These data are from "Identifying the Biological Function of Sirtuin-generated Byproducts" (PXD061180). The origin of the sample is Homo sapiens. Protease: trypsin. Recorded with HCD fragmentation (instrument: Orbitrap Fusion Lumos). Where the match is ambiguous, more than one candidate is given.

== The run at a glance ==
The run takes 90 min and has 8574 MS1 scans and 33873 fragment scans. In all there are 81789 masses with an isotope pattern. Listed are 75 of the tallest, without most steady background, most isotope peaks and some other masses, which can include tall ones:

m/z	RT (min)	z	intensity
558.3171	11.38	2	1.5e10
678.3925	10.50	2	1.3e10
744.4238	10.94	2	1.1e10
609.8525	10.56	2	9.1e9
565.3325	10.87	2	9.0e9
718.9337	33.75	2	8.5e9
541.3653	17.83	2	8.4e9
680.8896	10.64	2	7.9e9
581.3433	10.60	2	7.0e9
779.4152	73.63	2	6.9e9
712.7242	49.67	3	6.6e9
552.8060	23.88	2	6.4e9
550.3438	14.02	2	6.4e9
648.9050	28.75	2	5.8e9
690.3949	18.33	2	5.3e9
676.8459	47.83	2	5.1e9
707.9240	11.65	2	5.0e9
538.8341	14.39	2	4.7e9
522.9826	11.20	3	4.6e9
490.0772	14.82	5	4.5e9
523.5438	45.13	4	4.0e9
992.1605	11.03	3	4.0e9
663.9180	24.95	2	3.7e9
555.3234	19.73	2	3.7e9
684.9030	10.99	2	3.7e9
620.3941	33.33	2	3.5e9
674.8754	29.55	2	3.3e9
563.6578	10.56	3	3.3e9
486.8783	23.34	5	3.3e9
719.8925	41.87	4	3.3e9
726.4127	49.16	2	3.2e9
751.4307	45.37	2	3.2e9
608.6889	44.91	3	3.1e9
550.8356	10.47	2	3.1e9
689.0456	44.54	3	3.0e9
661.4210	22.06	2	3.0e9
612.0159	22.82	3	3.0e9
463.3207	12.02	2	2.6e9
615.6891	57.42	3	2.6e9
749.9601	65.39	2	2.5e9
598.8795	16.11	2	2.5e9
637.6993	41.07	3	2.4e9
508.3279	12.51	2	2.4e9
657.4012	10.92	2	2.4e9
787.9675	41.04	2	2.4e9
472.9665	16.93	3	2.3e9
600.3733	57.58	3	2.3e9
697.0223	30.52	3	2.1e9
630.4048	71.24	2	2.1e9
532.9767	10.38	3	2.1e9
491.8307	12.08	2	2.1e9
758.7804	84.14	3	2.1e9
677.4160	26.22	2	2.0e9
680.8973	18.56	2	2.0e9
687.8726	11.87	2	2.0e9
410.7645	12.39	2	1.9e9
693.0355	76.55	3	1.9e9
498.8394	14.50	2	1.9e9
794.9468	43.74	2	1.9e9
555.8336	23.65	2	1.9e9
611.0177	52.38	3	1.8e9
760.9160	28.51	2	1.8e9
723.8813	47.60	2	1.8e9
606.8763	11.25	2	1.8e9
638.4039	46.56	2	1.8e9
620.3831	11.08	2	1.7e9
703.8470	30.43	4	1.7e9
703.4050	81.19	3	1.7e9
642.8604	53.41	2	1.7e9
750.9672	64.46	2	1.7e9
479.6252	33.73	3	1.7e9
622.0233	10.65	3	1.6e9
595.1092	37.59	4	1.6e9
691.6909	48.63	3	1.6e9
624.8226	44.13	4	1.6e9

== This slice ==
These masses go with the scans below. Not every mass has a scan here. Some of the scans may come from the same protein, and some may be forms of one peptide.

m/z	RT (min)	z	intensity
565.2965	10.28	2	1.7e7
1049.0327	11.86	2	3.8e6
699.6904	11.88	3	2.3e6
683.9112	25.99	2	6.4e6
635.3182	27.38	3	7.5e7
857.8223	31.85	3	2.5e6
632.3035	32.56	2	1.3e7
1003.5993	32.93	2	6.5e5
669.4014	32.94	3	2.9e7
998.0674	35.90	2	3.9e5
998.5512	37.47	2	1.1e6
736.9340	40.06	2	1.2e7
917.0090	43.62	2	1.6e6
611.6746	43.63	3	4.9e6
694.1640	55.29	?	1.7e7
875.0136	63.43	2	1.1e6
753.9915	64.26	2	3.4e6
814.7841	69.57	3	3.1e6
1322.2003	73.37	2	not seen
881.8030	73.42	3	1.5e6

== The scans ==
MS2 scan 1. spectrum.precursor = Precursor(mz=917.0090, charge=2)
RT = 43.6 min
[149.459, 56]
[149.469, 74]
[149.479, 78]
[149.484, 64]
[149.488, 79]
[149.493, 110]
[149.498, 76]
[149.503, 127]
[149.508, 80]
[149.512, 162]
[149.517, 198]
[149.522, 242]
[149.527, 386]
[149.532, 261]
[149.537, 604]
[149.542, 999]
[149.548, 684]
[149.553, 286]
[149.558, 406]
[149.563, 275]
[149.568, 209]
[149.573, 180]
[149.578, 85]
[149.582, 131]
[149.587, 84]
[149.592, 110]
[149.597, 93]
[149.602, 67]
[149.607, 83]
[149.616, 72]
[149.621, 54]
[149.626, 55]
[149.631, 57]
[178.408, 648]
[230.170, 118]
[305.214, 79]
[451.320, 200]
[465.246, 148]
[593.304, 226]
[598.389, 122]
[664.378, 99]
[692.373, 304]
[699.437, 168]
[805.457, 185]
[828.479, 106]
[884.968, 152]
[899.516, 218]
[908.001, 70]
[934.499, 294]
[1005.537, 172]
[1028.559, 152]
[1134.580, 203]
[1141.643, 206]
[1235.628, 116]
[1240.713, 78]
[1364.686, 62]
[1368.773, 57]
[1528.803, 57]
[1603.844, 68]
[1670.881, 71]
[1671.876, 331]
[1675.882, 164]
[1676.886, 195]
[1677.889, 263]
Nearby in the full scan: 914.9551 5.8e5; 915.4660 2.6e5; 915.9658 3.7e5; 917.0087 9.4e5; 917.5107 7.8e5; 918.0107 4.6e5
Peak annotations:
451.32 → y1
598.39 → y2
699.44 → y3
828.48 → y4
899.52 → y5
1028.56 → y6
1141.64 → y7
1240.71 → y8
1368.77 → y9
465.25 → b1
593.30 → b2
692.37 → b3
805.46 → b4
934.50 → b5
1005.54 → b6
1134.58 → b7
1235.63 → b8
1364.69 → b9-H2O
664.38 → a3
908.00 → precursor-H2O²⁺
305.21 → cleaved tag
Assignment: [TMTpro]-C[Carbamidomethyl]QVLEAETFK[TMTpro]
Confidence: 99%
Protein: Zinc finger protein 330 (ZNF330, Q9Y3S2)

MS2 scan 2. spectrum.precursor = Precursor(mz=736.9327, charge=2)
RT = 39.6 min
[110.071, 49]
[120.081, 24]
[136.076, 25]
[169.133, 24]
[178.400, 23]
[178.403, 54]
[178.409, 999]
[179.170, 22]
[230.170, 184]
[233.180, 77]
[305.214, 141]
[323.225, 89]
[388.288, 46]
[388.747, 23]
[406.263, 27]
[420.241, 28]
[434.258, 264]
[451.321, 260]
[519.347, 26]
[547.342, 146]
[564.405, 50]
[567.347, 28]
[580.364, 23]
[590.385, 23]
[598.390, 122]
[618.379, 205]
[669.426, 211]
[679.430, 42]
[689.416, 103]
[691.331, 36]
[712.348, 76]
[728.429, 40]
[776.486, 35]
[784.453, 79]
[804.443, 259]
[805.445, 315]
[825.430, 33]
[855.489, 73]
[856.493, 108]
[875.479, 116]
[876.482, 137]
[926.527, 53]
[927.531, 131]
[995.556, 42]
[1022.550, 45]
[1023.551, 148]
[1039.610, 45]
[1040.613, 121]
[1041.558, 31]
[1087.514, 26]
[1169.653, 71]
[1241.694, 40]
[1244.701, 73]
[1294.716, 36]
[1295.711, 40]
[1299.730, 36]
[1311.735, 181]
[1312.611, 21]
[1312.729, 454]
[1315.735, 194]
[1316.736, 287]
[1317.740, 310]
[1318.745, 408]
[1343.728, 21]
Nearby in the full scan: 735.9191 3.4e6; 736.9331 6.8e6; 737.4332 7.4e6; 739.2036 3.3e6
Peak annotations:
451.32 → y1
598.39 → y2
669.43 → y3
784.45 → y4
855.49 → y5
926.53 → y6
1039.61 → y7
434.26 → b1
547.34 → b2
618.38 → b3
689.42 → b4
804.44 → b5
875.48 → b6
1022.55 → b7
406.26 → a1
519.35 → a2
590.39 → a3
120.08 → F immonium
305.21 → cleaved tag
Assignment: [TMTpro]-ELAADAFK[TMTpro]
Confidence: 99%
Protein: Glucosidase 2 subunit beta (PRKCSH, P14314)

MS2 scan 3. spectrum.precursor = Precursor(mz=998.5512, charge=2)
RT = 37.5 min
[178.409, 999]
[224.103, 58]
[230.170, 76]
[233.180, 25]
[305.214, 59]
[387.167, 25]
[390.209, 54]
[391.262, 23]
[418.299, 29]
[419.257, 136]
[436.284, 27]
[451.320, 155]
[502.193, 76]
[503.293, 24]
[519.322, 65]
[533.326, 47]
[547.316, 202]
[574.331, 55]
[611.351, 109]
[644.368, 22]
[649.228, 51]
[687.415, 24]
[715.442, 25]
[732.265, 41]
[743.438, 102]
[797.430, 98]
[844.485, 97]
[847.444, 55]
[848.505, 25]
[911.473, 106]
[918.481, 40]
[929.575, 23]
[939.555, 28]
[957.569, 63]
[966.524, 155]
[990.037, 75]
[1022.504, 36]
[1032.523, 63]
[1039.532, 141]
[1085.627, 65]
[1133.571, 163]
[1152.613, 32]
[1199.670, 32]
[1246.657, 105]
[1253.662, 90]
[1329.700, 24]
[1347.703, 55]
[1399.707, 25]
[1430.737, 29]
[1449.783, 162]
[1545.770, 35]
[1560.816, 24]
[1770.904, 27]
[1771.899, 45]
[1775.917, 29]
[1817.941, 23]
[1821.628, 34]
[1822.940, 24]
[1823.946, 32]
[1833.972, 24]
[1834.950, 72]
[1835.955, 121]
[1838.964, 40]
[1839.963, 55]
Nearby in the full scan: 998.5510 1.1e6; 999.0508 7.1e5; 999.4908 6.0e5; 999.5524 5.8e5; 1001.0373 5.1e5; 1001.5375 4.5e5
Peak annotations:
451.32 → y1
611.35 → y2
797.43 → y3
911.47 → y4
1039.53 → y5
1152.61 → y6
1253.66 → y7
1449.78 → y9
419.26 → b1
547.32 → b2
644.37 → b3
743.44 → b4
844.49 → b5
957.57 → b6
1085.63 → b7
1199.67 → b8
1545.77 → b10
1022.50 → y5-NH3
1560.82 → y10-NH3
939.56 → b6-H2O
391.26 → a1
519.32 → a2
715.44 → a4
929.58 → a6
990.04 → precursor-NH3²⁺
305.21 → cleaved tag
Assignment: [TMTpro]-NQPVTIQNWC[Carbamidomethyl]K[TMTpro]
Confidence: 99%
Protein: Amyloid-beta precursor protein (APP, P05067)

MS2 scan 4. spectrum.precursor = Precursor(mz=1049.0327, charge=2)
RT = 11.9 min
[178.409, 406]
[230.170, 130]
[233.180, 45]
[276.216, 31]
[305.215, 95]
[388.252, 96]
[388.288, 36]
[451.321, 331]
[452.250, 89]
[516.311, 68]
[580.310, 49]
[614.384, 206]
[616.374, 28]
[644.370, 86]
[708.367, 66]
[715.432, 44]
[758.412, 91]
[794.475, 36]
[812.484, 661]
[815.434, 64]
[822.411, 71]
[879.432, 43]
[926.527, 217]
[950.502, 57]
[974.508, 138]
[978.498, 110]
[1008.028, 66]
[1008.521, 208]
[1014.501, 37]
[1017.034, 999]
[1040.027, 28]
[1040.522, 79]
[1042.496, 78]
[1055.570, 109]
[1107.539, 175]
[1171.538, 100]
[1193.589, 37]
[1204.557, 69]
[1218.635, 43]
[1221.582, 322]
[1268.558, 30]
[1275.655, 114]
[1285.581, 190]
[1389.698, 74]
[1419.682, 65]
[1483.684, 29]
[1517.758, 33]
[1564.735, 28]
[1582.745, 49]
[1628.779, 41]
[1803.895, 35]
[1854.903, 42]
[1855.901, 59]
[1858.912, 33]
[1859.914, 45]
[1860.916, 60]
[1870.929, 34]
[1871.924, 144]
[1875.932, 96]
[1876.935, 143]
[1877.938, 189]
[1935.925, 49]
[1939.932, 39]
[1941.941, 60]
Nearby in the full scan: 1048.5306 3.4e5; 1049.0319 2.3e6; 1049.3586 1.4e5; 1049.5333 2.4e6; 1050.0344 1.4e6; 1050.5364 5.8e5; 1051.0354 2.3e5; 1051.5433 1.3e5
Peak annotations:
451.32 → y1
614.38 → y2
715.43 → y3
812.48 → y4
926.53 → y5
1055.57 → y6
1218.64 → y7
1275.66 → y8
1389.70 → y9
1517.76 → y10
452.25 → b1
580.31 → b2
708.37 → b3
822.41 → b4
879.43 → b5
1042.50 → b6
1171.54 → b7
1285.58 → b8
1483.68 → b10
794.48 → y4-H2O
1628.78 → y11-NH3
516.31 → b2-CH4SO
644.37 → b3-CH4SO
758.41 → b4-CH4SO
815.43 → b5-CH4SO
978.50 → b6-CH4SO
1107.54 → b7-CH4SO
1221.58 → b8-CH4SO
1268.56 → b8-NH3
1419.68 → b10-CH4SO
1582.75 → b11-CH4SO
1014.50 → a6
1017.03 → precursor-CH4SO²⁺
1040.03 → precursor-H2O²⁺
1040.52 → precursor-NH3²⁺
305.22 → cleaved tag
Assignment: [TMTpro]-M[Oxidation]QQNGYENPTYK[TMTpro]
Confidence: 99%
Protein: Amyloid-beta precursor protein (APP, P05067)

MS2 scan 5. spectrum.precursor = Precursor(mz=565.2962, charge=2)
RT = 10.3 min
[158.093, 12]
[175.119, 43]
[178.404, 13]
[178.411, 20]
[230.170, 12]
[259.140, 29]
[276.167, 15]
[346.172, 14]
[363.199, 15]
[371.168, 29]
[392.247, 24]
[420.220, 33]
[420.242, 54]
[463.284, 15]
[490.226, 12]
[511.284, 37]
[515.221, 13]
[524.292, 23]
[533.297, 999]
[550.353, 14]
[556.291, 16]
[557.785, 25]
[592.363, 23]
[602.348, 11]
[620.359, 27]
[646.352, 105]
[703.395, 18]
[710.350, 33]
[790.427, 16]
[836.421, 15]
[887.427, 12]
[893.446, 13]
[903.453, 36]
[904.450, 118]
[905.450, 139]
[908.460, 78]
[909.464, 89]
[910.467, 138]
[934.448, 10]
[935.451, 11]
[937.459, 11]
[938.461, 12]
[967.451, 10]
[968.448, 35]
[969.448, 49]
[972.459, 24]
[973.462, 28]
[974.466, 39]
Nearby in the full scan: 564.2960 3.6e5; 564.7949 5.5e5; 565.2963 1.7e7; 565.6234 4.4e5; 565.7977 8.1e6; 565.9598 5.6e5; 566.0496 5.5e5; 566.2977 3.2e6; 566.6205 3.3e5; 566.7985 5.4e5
Peak annotations:
175.12 → y1
276.17 → y2
363.20 → y3
710.35 → y6
420.24 → b1
620.36 → b3
158.09 → y1-NH3
259.14 → y2-NH3
346.17 → y3-NH3
646.35 → y6-CH4SO
602.35 → b3-H2O
703.40 → b4-CH4SO
790.43 → b5-CH4SO
836.42 → b5-H2O
937.46 → b6-H2O
392.25 → a1
592.36 → a3
533.30 → precursor-CH4SO²⁺
556.29 → precursor-H2O²⁺
938.46 → b6-H2O 13C
Assignment: [TMTpro]-DLSM[Oxidation]STR
Confidence: 90%
Protein: Zinc finger protein 330 (ZNF330, Q9Y3S2)

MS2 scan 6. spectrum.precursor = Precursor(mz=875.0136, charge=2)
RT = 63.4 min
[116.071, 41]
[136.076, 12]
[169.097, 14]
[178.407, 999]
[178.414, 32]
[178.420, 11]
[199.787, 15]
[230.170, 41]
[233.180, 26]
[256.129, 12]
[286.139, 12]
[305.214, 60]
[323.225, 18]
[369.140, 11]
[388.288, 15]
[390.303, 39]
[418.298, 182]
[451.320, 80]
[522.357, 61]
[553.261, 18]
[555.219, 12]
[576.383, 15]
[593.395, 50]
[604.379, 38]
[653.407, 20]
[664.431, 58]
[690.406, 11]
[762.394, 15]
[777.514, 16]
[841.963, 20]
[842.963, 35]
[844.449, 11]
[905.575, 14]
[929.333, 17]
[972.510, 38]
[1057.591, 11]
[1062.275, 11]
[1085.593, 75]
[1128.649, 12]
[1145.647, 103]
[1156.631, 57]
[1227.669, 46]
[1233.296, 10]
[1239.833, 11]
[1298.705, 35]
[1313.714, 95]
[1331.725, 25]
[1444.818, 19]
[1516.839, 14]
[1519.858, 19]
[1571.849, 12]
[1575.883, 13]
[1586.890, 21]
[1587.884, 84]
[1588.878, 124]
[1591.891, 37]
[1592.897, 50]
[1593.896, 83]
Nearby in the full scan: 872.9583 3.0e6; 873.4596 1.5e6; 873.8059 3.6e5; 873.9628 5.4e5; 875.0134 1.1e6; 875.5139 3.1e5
Peak annotations:
451.32 → y1
522.36 → y2
593.40 → y3
664.43 → y4
777.51 → y5
905.58 → y6
1145.65 → y8
1331.73 → y9
418.30 → b1
604.38 → b2
844.45 → b4
972.51 → b5
1085.59 → b6
1156.63 → b7
1227.67 → b8
1298.71 → b9
1313.71 → y9-H2O
390.30 → a1
576.38 → a2
369.14 → internal-E[Dehydrated]EQ
555.22 → internal-WE[Dehydrated]EQ
305.21 → cleaved tag
Assignment: [TMTpro]-LWE[Dehydrated]EQLAAAK[TMTpro]
Confidence: 45%
Next best: [TMTpro]-LWEE[Dehydrated]QLAAAK[TMTpro] (prob. 45%)
Protein: Glucosidase 2 subunit beta (PRKCSH, P14314)

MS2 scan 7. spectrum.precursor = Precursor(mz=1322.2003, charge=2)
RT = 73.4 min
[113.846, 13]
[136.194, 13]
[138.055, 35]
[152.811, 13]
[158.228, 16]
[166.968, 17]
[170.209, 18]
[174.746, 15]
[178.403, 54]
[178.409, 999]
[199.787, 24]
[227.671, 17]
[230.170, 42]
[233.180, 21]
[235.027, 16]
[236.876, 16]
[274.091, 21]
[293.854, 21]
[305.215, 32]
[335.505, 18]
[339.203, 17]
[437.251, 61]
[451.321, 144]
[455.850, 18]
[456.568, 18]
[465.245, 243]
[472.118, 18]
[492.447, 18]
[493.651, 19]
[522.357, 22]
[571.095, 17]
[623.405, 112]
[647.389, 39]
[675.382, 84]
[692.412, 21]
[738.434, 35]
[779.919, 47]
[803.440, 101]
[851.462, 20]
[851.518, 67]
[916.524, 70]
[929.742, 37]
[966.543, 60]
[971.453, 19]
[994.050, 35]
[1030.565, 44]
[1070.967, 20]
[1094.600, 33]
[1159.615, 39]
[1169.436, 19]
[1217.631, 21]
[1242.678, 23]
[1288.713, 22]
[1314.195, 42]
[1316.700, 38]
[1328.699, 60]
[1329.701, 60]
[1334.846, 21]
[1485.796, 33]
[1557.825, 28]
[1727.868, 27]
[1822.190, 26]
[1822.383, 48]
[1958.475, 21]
Peak annotations:
451.32 → y1
522.36 → y2
623.41 → y3
738.43 → y4
851.52 → y5
966.54 → y6
1094.60 → y7
1328.70 → y9
1727.87 → y13
465.25 → b1
675.38 → b3
803.44 → b4
916.52 → b5
1030.57 → b6
1159.62 → b7
437.25 → a1
647.39 → a3
339.20 → internal-PIQ
305.22 → cleaved tag
1329.70 → y9 13C
Assignment: [TMTpro]-C[Carbamidomethyl]PIQLNEGVSFQDLDTAK[TMTpro]
Confidence: 99%
Protein: RAB7A-interacting MON1-CCZ1 complex subunit 1 (RIMOC1, A6NDU8)

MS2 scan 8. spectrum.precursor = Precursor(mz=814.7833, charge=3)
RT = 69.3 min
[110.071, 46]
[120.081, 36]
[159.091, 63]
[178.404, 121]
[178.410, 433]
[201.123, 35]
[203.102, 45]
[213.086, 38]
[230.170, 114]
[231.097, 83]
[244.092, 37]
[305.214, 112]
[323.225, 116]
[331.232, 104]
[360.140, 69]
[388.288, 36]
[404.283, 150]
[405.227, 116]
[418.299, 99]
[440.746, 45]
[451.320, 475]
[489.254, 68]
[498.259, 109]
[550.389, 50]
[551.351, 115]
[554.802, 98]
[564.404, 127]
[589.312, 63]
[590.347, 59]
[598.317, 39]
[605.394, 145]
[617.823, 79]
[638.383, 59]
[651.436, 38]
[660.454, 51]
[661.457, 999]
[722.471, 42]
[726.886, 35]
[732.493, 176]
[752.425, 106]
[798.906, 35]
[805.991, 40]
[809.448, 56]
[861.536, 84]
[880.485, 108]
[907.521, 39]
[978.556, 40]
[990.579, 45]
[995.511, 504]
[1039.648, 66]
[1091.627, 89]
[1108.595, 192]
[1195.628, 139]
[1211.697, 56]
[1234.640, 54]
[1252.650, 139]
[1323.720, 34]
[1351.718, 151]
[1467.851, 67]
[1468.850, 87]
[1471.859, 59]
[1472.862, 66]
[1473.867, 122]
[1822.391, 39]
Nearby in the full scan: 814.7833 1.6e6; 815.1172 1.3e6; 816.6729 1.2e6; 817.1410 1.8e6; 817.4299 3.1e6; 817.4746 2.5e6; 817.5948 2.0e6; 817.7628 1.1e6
Peak annotations:
451.32 → y1
564.40 → y2
661.46 → y3
331.23 → y3²⁺
732.49 → y4
861.54 → y5
990.58 → y6
1091.63 → y7
404.28 → b1
551.35 → b2
638.38 → b3
752.43 → b4
809.45 → b5
880.49 → b6
995.51 → b7
1108.60 → b8
1195.63 → b9
1252.65 → b10
1351.72 → b11
1234.64 → b10-H2O
1323.72 → a11
201.12 → internal-LS
203.10 → internal-TE-CO
213.09 → internal-TE-H2O
231.10 → internal-TE
244.09 → internal-GAD
360.14 → internal-TEE
120.08 → F immonium
305.21 → cleaved tag
Assignment: [TMTpro]-VFSNGADLSGVTEEAPLK[TMTpro]
Confidence: 99%
Protein: Alpha-1-antitrypsin (SERPINA1, P01009)

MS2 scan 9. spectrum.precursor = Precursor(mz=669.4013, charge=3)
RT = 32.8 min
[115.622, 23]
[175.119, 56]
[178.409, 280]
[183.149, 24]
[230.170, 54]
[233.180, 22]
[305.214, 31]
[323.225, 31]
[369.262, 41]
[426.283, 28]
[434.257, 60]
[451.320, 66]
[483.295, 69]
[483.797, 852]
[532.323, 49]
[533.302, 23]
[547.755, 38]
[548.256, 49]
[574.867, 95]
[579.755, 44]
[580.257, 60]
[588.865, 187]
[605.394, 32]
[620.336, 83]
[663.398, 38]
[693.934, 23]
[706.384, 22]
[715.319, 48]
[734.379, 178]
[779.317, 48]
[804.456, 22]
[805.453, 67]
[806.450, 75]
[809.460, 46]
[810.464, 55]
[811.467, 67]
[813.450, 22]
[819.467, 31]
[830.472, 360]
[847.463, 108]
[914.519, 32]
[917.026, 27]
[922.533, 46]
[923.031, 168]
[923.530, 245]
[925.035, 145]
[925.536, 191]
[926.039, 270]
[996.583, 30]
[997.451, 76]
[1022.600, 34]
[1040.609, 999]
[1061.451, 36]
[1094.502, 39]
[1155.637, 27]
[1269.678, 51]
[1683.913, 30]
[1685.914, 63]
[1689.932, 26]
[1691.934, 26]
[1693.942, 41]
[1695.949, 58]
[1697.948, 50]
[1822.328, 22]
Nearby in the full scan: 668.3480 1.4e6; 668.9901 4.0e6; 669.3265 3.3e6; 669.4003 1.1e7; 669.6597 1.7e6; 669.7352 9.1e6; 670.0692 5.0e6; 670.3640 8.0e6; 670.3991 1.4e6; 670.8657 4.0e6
Peak annotations:
175.12 → y1
533.30 → y5
620.34 → y6
830.47 → y8
1040.61 → y10
1155.64 → y11
1269.68 → y12
369.26 → b1²⁺
426.28 → b2²⁺
483.80 → b3²⁺
532.32 → b4²⁺
588.87 → b5²⁺
693.93 → b7²⁺
813.45 → y8-NH3
1022.60 → y10-H2O
663.40 → precursor-H2O³⁺
305.21 → cleaved tag
Assignment: [TMTpro]-K[TMTpro]NDPLPISTVGTR
Confidence: 99%
Protein: Integrator complex subunit 13 (INTS13, Q9NVM9)

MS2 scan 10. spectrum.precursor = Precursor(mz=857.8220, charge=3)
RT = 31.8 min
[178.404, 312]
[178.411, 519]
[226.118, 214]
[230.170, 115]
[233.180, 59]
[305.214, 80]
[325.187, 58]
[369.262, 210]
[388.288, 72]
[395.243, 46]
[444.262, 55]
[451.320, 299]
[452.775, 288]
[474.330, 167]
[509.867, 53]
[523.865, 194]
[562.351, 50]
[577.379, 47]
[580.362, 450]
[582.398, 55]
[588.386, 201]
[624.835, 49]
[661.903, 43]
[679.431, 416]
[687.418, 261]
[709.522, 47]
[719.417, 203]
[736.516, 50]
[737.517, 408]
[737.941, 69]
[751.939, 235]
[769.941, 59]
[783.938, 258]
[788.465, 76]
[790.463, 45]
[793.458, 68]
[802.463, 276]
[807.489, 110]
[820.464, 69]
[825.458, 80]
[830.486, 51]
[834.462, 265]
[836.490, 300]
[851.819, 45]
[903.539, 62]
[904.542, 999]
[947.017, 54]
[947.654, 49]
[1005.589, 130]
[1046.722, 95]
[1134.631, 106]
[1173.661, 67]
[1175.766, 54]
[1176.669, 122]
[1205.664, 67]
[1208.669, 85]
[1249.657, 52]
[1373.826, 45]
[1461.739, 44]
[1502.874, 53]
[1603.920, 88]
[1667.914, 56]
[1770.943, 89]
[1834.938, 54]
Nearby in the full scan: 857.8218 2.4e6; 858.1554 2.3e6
Peak annotations:
451.32 → y1
580.36 → y2
679.43 → y3
807.49 → y4
904.54 → y5
452.78 → y5²⁺
1005.59 → y6
1134.63 → y7
1249.66 → y8
1834.94 → y13
737.52 → b1
369.26 → b1²⁺
947.65 → b3
474.33 → b3²⁺
1046.72 → b4
523.87 → b4²⁺
1175.77 → b5
588.39 → b5²⁺
661.90 → b6²⁺
719.42 → b7²⁺
783.94 → b8²⁺
1667.91 → b9
834.46 → b9²⁺
947.02 → b11²⁺
562.35 → y2-H2O
790.46 → y4-NH3
395.24 → y4-H2O²⁺
444.26 → y5-NH3²⁺
1461.74 → y10-CH4SO
1770.94 → y13-CH4SO
1373.83 → b7-CH4SO
1502.87 → b8-CH4SO
1603.92 → b9-CH4SO
825.46 → b9-H2O²⁺
709.52 → a1
836.49 → precursor-CH4SO³⁺
851.82 → precursor-H2O³⁺
226.12 → internal-PQ
325.19 → internal-PQV
305.21 → cleaved tag
Assignment: [TMTpro]-K[TMTpro]PLVEM[Oxidation]DETPQVEK[TMTpro]
Confidence: 99%
Protein: Integrator complex subunit 13 (INTS13, Q9NVM9)

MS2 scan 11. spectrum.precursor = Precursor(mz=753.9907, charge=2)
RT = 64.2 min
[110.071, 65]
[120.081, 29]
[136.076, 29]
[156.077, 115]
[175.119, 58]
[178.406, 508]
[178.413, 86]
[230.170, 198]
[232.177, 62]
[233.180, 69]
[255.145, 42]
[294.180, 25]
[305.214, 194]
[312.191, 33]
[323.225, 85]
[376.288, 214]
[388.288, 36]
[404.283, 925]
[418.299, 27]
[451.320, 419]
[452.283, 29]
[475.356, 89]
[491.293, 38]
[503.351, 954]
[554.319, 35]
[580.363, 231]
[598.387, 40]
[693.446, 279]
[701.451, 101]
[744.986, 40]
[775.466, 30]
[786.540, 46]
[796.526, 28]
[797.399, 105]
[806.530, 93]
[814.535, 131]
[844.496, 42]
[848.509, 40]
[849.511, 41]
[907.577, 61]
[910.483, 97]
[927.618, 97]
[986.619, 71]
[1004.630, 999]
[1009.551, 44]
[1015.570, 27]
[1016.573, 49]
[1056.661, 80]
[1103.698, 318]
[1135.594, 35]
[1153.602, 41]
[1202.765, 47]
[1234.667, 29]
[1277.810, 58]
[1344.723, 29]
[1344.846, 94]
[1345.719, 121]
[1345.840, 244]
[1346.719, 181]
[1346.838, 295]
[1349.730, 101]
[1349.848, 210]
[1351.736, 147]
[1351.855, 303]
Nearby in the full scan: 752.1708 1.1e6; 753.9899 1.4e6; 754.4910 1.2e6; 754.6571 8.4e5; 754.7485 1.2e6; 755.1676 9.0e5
Peak annotations: nothing assigned
Assignment: not identified

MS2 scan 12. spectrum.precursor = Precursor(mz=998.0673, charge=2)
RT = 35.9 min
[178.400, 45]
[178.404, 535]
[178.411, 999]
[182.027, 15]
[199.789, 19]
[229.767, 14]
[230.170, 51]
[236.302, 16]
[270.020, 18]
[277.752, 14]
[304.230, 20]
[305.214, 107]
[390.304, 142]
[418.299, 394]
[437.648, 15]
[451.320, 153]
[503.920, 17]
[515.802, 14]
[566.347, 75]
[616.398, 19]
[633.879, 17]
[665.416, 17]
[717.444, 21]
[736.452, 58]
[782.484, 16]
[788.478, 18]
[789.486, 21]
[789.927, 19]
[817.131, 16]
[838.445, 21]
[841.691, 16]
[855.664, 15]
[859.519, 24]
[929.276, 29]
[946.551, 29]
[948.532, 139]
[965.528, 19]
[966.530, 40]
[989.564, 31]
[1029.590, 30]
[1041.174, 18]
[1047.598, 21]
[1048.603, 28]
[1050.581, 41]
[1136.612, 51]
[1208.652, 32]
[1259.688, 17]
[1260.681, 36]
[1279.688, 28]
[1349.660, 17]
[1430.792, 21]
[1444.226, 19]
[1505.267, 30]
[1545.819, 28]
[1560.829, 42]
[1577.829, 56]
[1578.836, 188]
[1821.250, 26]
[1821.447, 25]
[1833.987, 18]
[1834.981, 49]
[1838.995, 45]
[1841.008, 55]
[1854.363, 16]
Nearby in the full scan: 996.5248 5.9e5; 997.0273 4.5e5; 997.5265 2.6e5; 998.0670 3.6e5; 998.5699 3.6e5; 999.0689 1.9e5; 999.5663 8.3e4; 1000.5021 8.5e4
Peak annotations:
451.32 → y1
566.35 → y2
665.42 → y3
736.45 → y4
948.53 → y6
1136.61 → y8
1577.83 → y13
418.30 → b1
616.40 → b3
717.44 → b4
788.48 → b5
859.52 → b6
946.55 → b7
1047.60 → b8
1259.69 → b10
1260.68 → y10-H2O
1029.59 → b8-H2O
390.30 → a1
305.21 → cleaved tag
Assignment: [TMTpro]-LPTTAASTPDAVDK[TMTpro]
Confidence: 50%
Next best: [TMTpro]-IPTTAASTPDAVDK[TMTpro] (prob. 50%)
Protein: Amyloid-beta precursor protein (APP, P05067)

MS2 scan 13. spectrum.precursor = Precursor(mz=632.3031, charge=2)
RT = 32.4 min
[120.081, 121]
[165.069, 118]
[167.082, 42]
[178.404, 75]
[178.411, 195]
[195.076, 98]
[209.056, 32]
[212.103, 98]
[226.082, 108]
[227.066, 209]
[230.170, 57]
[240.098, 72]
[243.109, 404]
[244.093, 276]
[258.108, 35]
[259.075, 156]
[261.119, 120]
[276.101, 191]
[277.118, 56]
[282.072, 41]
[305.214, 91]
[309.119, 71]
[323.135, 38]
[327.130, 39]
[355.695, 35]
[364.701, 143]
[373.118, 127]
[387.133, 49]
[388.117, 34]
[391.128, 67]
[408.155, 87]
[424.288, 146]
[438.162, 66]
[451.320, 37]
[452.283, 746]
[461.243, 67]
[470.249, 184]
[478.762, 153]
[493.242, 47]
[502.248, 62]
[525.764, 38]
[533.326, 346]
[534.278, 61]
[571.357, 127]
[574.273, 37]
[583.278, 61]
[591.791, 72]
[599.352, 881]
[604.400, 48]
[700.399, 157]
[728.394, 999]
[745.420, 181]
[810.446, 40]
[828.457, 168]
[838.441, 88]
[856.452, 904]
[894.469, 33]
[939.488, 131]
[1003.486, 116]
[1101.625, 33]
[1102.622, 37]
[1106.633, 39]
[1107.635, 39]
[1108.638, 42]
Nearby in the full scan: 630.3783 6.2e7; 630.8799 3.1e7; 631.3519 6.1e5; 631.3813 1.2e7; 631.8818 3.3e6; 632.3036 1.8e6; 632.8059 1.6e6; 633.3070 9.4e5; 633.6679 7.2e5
Peak annotations:
261.12 → y2
408.16 → y3
452.28 → b1
599.35 → b2
728.39 → b3
856.45 → b4
1003.49 → b5
243.11 → y2-H2O
244.09 → y2-NH3
391.13 → y3-NH3
838.44 → b4-H2O
939.49 → b5-CH4SO
424.29 → a1
571.36 → a2
700.40 → a3
828.46 → a4
240.10 → internal-EQ-H2O
258.11 → internal-EQ
276.10 → internal-QM[Oxidation]
277.12 → internal-FE
120.08 → F immonium
305.21 → cleaved tag
Assignment: [TMTpro]-FFEQM[Oxidation]QN
Confidence: 99%
Protein: Amyloid-beta precursor protein (APP, P05067)

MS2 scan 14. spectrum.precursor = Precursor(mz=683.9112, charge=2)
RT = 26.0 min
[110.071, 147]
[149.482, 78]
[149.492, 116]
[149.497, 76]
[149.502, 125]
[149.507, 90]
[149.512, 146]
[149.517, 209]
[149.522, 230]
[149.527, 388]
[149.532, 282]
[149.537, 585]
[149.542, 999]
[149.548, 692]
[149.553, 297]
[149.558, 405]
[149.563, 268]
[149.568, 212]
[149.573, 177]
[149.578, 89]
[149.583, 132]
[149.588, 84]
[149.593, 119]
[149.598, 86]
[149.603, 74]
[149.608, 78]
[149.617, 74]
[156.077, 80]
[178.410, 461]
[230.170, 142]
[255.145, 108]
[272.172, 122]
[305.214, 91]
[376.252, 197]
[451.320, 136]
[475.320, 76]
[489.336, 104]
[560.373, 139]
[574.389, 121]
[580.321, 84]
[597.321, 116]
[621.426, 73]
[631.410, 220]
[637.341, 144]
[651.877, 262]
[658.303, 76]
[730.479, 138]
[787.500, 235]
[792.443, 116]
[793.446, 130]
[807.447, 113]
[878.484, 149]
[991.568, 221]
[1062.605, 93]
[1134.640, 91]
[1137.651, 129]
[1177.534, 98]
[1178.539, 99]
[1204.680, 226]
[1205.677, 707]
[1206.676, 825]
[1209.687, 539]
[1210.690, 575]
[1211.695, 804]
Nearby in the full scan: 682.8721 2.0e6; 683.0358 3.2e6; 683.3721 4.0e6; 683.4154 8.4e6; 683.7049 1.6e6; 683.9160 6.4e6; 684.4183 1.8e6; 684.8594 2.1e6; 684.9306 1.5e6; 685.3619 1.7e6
Peak annotations:
272.17 → y2
580.32 → y5
637.34 → y6
807.45 → y8
878.48 → y9
991.57 → y10
376.25 → b1
489.34 → b2
560.37 → b3
631.41 → b4
730.48 → b5
787.50 → b6
255.15 → y2-NH3
305.21 → cleaved tag
Assignment: [TMTpro]-ALAAVGPPNPR
Confidence: 90%
Protein: Integrator complex subunit 13 (INTS13, Q9NVM9)

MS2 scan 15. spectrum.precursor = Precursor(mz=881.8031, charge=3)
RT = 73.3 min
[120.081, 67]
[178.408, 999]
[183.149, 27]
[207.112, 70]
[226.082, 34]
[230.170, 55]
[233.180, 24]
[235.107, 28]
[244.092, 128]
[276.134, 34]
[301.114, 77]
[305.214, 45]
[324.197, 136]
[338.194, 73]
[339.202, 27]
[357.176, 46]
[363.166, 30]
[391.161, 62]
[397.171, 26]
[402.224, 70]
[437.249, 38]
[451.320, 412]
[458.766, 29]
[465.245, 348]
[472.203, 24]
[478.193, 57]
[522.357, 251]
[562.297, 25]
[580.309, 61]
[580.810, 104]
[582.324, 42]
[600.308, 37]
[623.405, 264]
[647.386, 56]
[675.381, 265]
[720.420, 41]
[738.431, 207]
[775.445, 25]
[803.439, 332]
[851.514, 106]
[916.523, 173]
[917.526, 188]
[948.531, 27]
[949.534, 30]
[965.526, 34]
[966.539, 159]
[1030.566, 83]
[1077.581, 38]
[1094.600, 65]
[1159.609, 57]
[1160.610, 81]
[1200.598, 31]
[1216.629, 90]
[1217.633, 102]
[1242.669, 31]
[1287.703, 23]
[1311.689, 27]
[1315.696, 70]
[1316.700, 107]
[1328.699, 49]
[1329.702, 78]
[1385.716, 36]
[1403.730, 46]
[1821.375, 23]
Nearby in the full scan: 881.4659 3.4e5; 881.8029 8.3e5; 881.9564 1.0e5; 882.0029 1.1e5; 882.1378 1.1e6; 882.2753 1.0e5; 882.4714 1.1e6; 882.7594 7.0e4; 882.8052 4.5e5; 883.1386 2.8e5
The same neutral mass as scan 7, in a different charge state and at about the same time. Recurring here: that scan's y1, y2, y3, y4, y5, y6, y7 and y9.
Peak annotations:
451.32 → y1
522.36 → y2
623.41 → y3
738.43 → y4
851.51 → y5
966.54 → y6
1094.60 → y7
1328.70 → y9
465.25 → b1
562.30 → b2
675.38 → b3
803.44 → b4
916.52 → b5
1030.57 → b6
1159.61 → b7
1216.63 → b8
1315.70 → b9
720.42 → y4-H2O
948.53 → y6-H2O
1077.58 → y7-NH3
1385.72 → b10-NH3
437.25 → a1
647.39 → a3
775.45 → a4
1287.70 → a9
207.11 → internal-SF-CO
226.08 → internal-NE-H2O
235.11 → internal-SF
244.09 → internal-NE
276.13 → internal-FQ
301.11 → internal-NEG
339.20 → internal-PIQ
357.18 → internal-LNE
363.17 → internal-SFQ
391.16 → internal-FQD
472.20 → internal-QDLD
478.19 → internal-SFQD
120.08 → F immonium
305.21 → cleaved tag
917.53 → b5 13C
949.53 → y6-H2O 13C
1160.61 → b7 13C
1217.63 → b8 13C
1316.70 → b9 13C
1329.70 → y9 13C
Assignment: [TMTpro]-C[Carbamidomethyl]PIQLNEGVSFQDLDTAK[TMTpro]
Confidence: 99%
Protein: RAB7A-interacting MON1-CCZ1 complex subunit 1 (RIMOC1, A6NDU8)

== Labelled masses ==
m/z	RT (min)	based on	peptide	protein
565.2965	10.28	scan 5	[TMTpro]-DLSM[Oxidation]STR	ZNF330
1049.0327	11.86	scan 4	[TMTpro]-M[Oxidation]QQNGYENPTYK[TMTpro]	APP
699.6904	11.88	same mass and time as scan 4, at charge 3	[TMTpro]-M[Oxidation]QQNGYENPTYK[TMTpro]	APP
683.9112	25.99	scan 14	[TMTpro]-ALAAVGPPNPR	INTS13
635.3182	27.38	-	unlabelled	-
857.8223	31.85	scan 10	[TMTpro]-K[TMTpro]PLVEM[Oxidation]DETPQVEK[TMTpro]	INTS13
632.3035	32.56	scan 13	[TMTpro]-FFEQM[Oxidation]QN	APP
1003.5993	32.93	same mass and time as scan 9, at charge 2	[TMTpro]-K[TMTpro]NDPLPISTVGTR	INTS13
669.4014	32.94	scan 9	[TMTpro]-K[TMTpro]NDPLPISTVGTR	INTS13
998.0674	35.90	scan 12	[TMTpro]-LPTTAASTPDAVDK[TMTpro] (I or L uncertain)	APP
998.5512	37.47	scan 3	[TMTpro]-NQPVTIQNWC[Carbamidomethyl]K[TMTpro]	APP
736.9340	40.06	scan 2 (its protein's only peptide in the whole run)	[TMTpro]-ELAADAFK[TMTpro]	PRKCSH (rests on one peptide)
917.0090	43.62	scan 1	[TMTpro]-C[Carbamidomethyl]QVLEAETFK[TMTpro]	ZNF330
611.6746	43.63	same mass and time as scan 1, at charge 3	[TMTpro]-C[Carbamidomethyl]QVLEAETFK[TMTpro]	ZNF330
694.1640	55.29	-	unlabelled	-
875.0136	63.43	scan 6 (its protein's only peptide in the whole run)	[TMTpro]-LWE[Dehydrated]EQLAAAK[TMTpro] (site uncertain)	PRKCSH (rests on one peptide)
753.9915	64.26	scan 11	unlabelled	-
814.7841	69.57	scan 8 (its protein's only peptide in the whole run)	[TMTpro]-VFSNGADLSGVTEEAPLK[TMTpro]	SERPINA1 (rests on one peptide)
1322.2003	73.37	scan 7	[TMTpro]-C[Carbamidomethyl]PIQLNEGVSFQDLDTAK[TMTpro]	RIMOC1
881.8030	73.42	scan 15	[TMTpro]-C[Carbamidomethyl]PIQLNEGVSFQDLDTAK[TMTpro]	RIMOC1

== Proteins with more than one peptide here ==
- Scans 1 and 5: 2 peptides of Zinc finger protein 330 (ZNF330, Q9Y3S2). These scans cover residues 165-174 and 225-231 of its 320 residues.
- Scans 2 and 6: 2 peptides of Glucosidase 2 subunit beta (PRKCSH, P14314). These scans cover residues 197-206 and 212-219 of its 528 residues.
- Scans 3, 4, 12 and 13: 4 peptides of Amyloid-beta precursor protein (APP, P05067). These scans cover residues 89-99, 364-377 and 752-770 of its 770 residues.
- Scans 9, 10 and 14: 3 peptides of Integrator complex subunit 13 (INTS13, Q9NVM9). These scans cover residues 104-114, 507-519 and 633-646 of its 706 residues.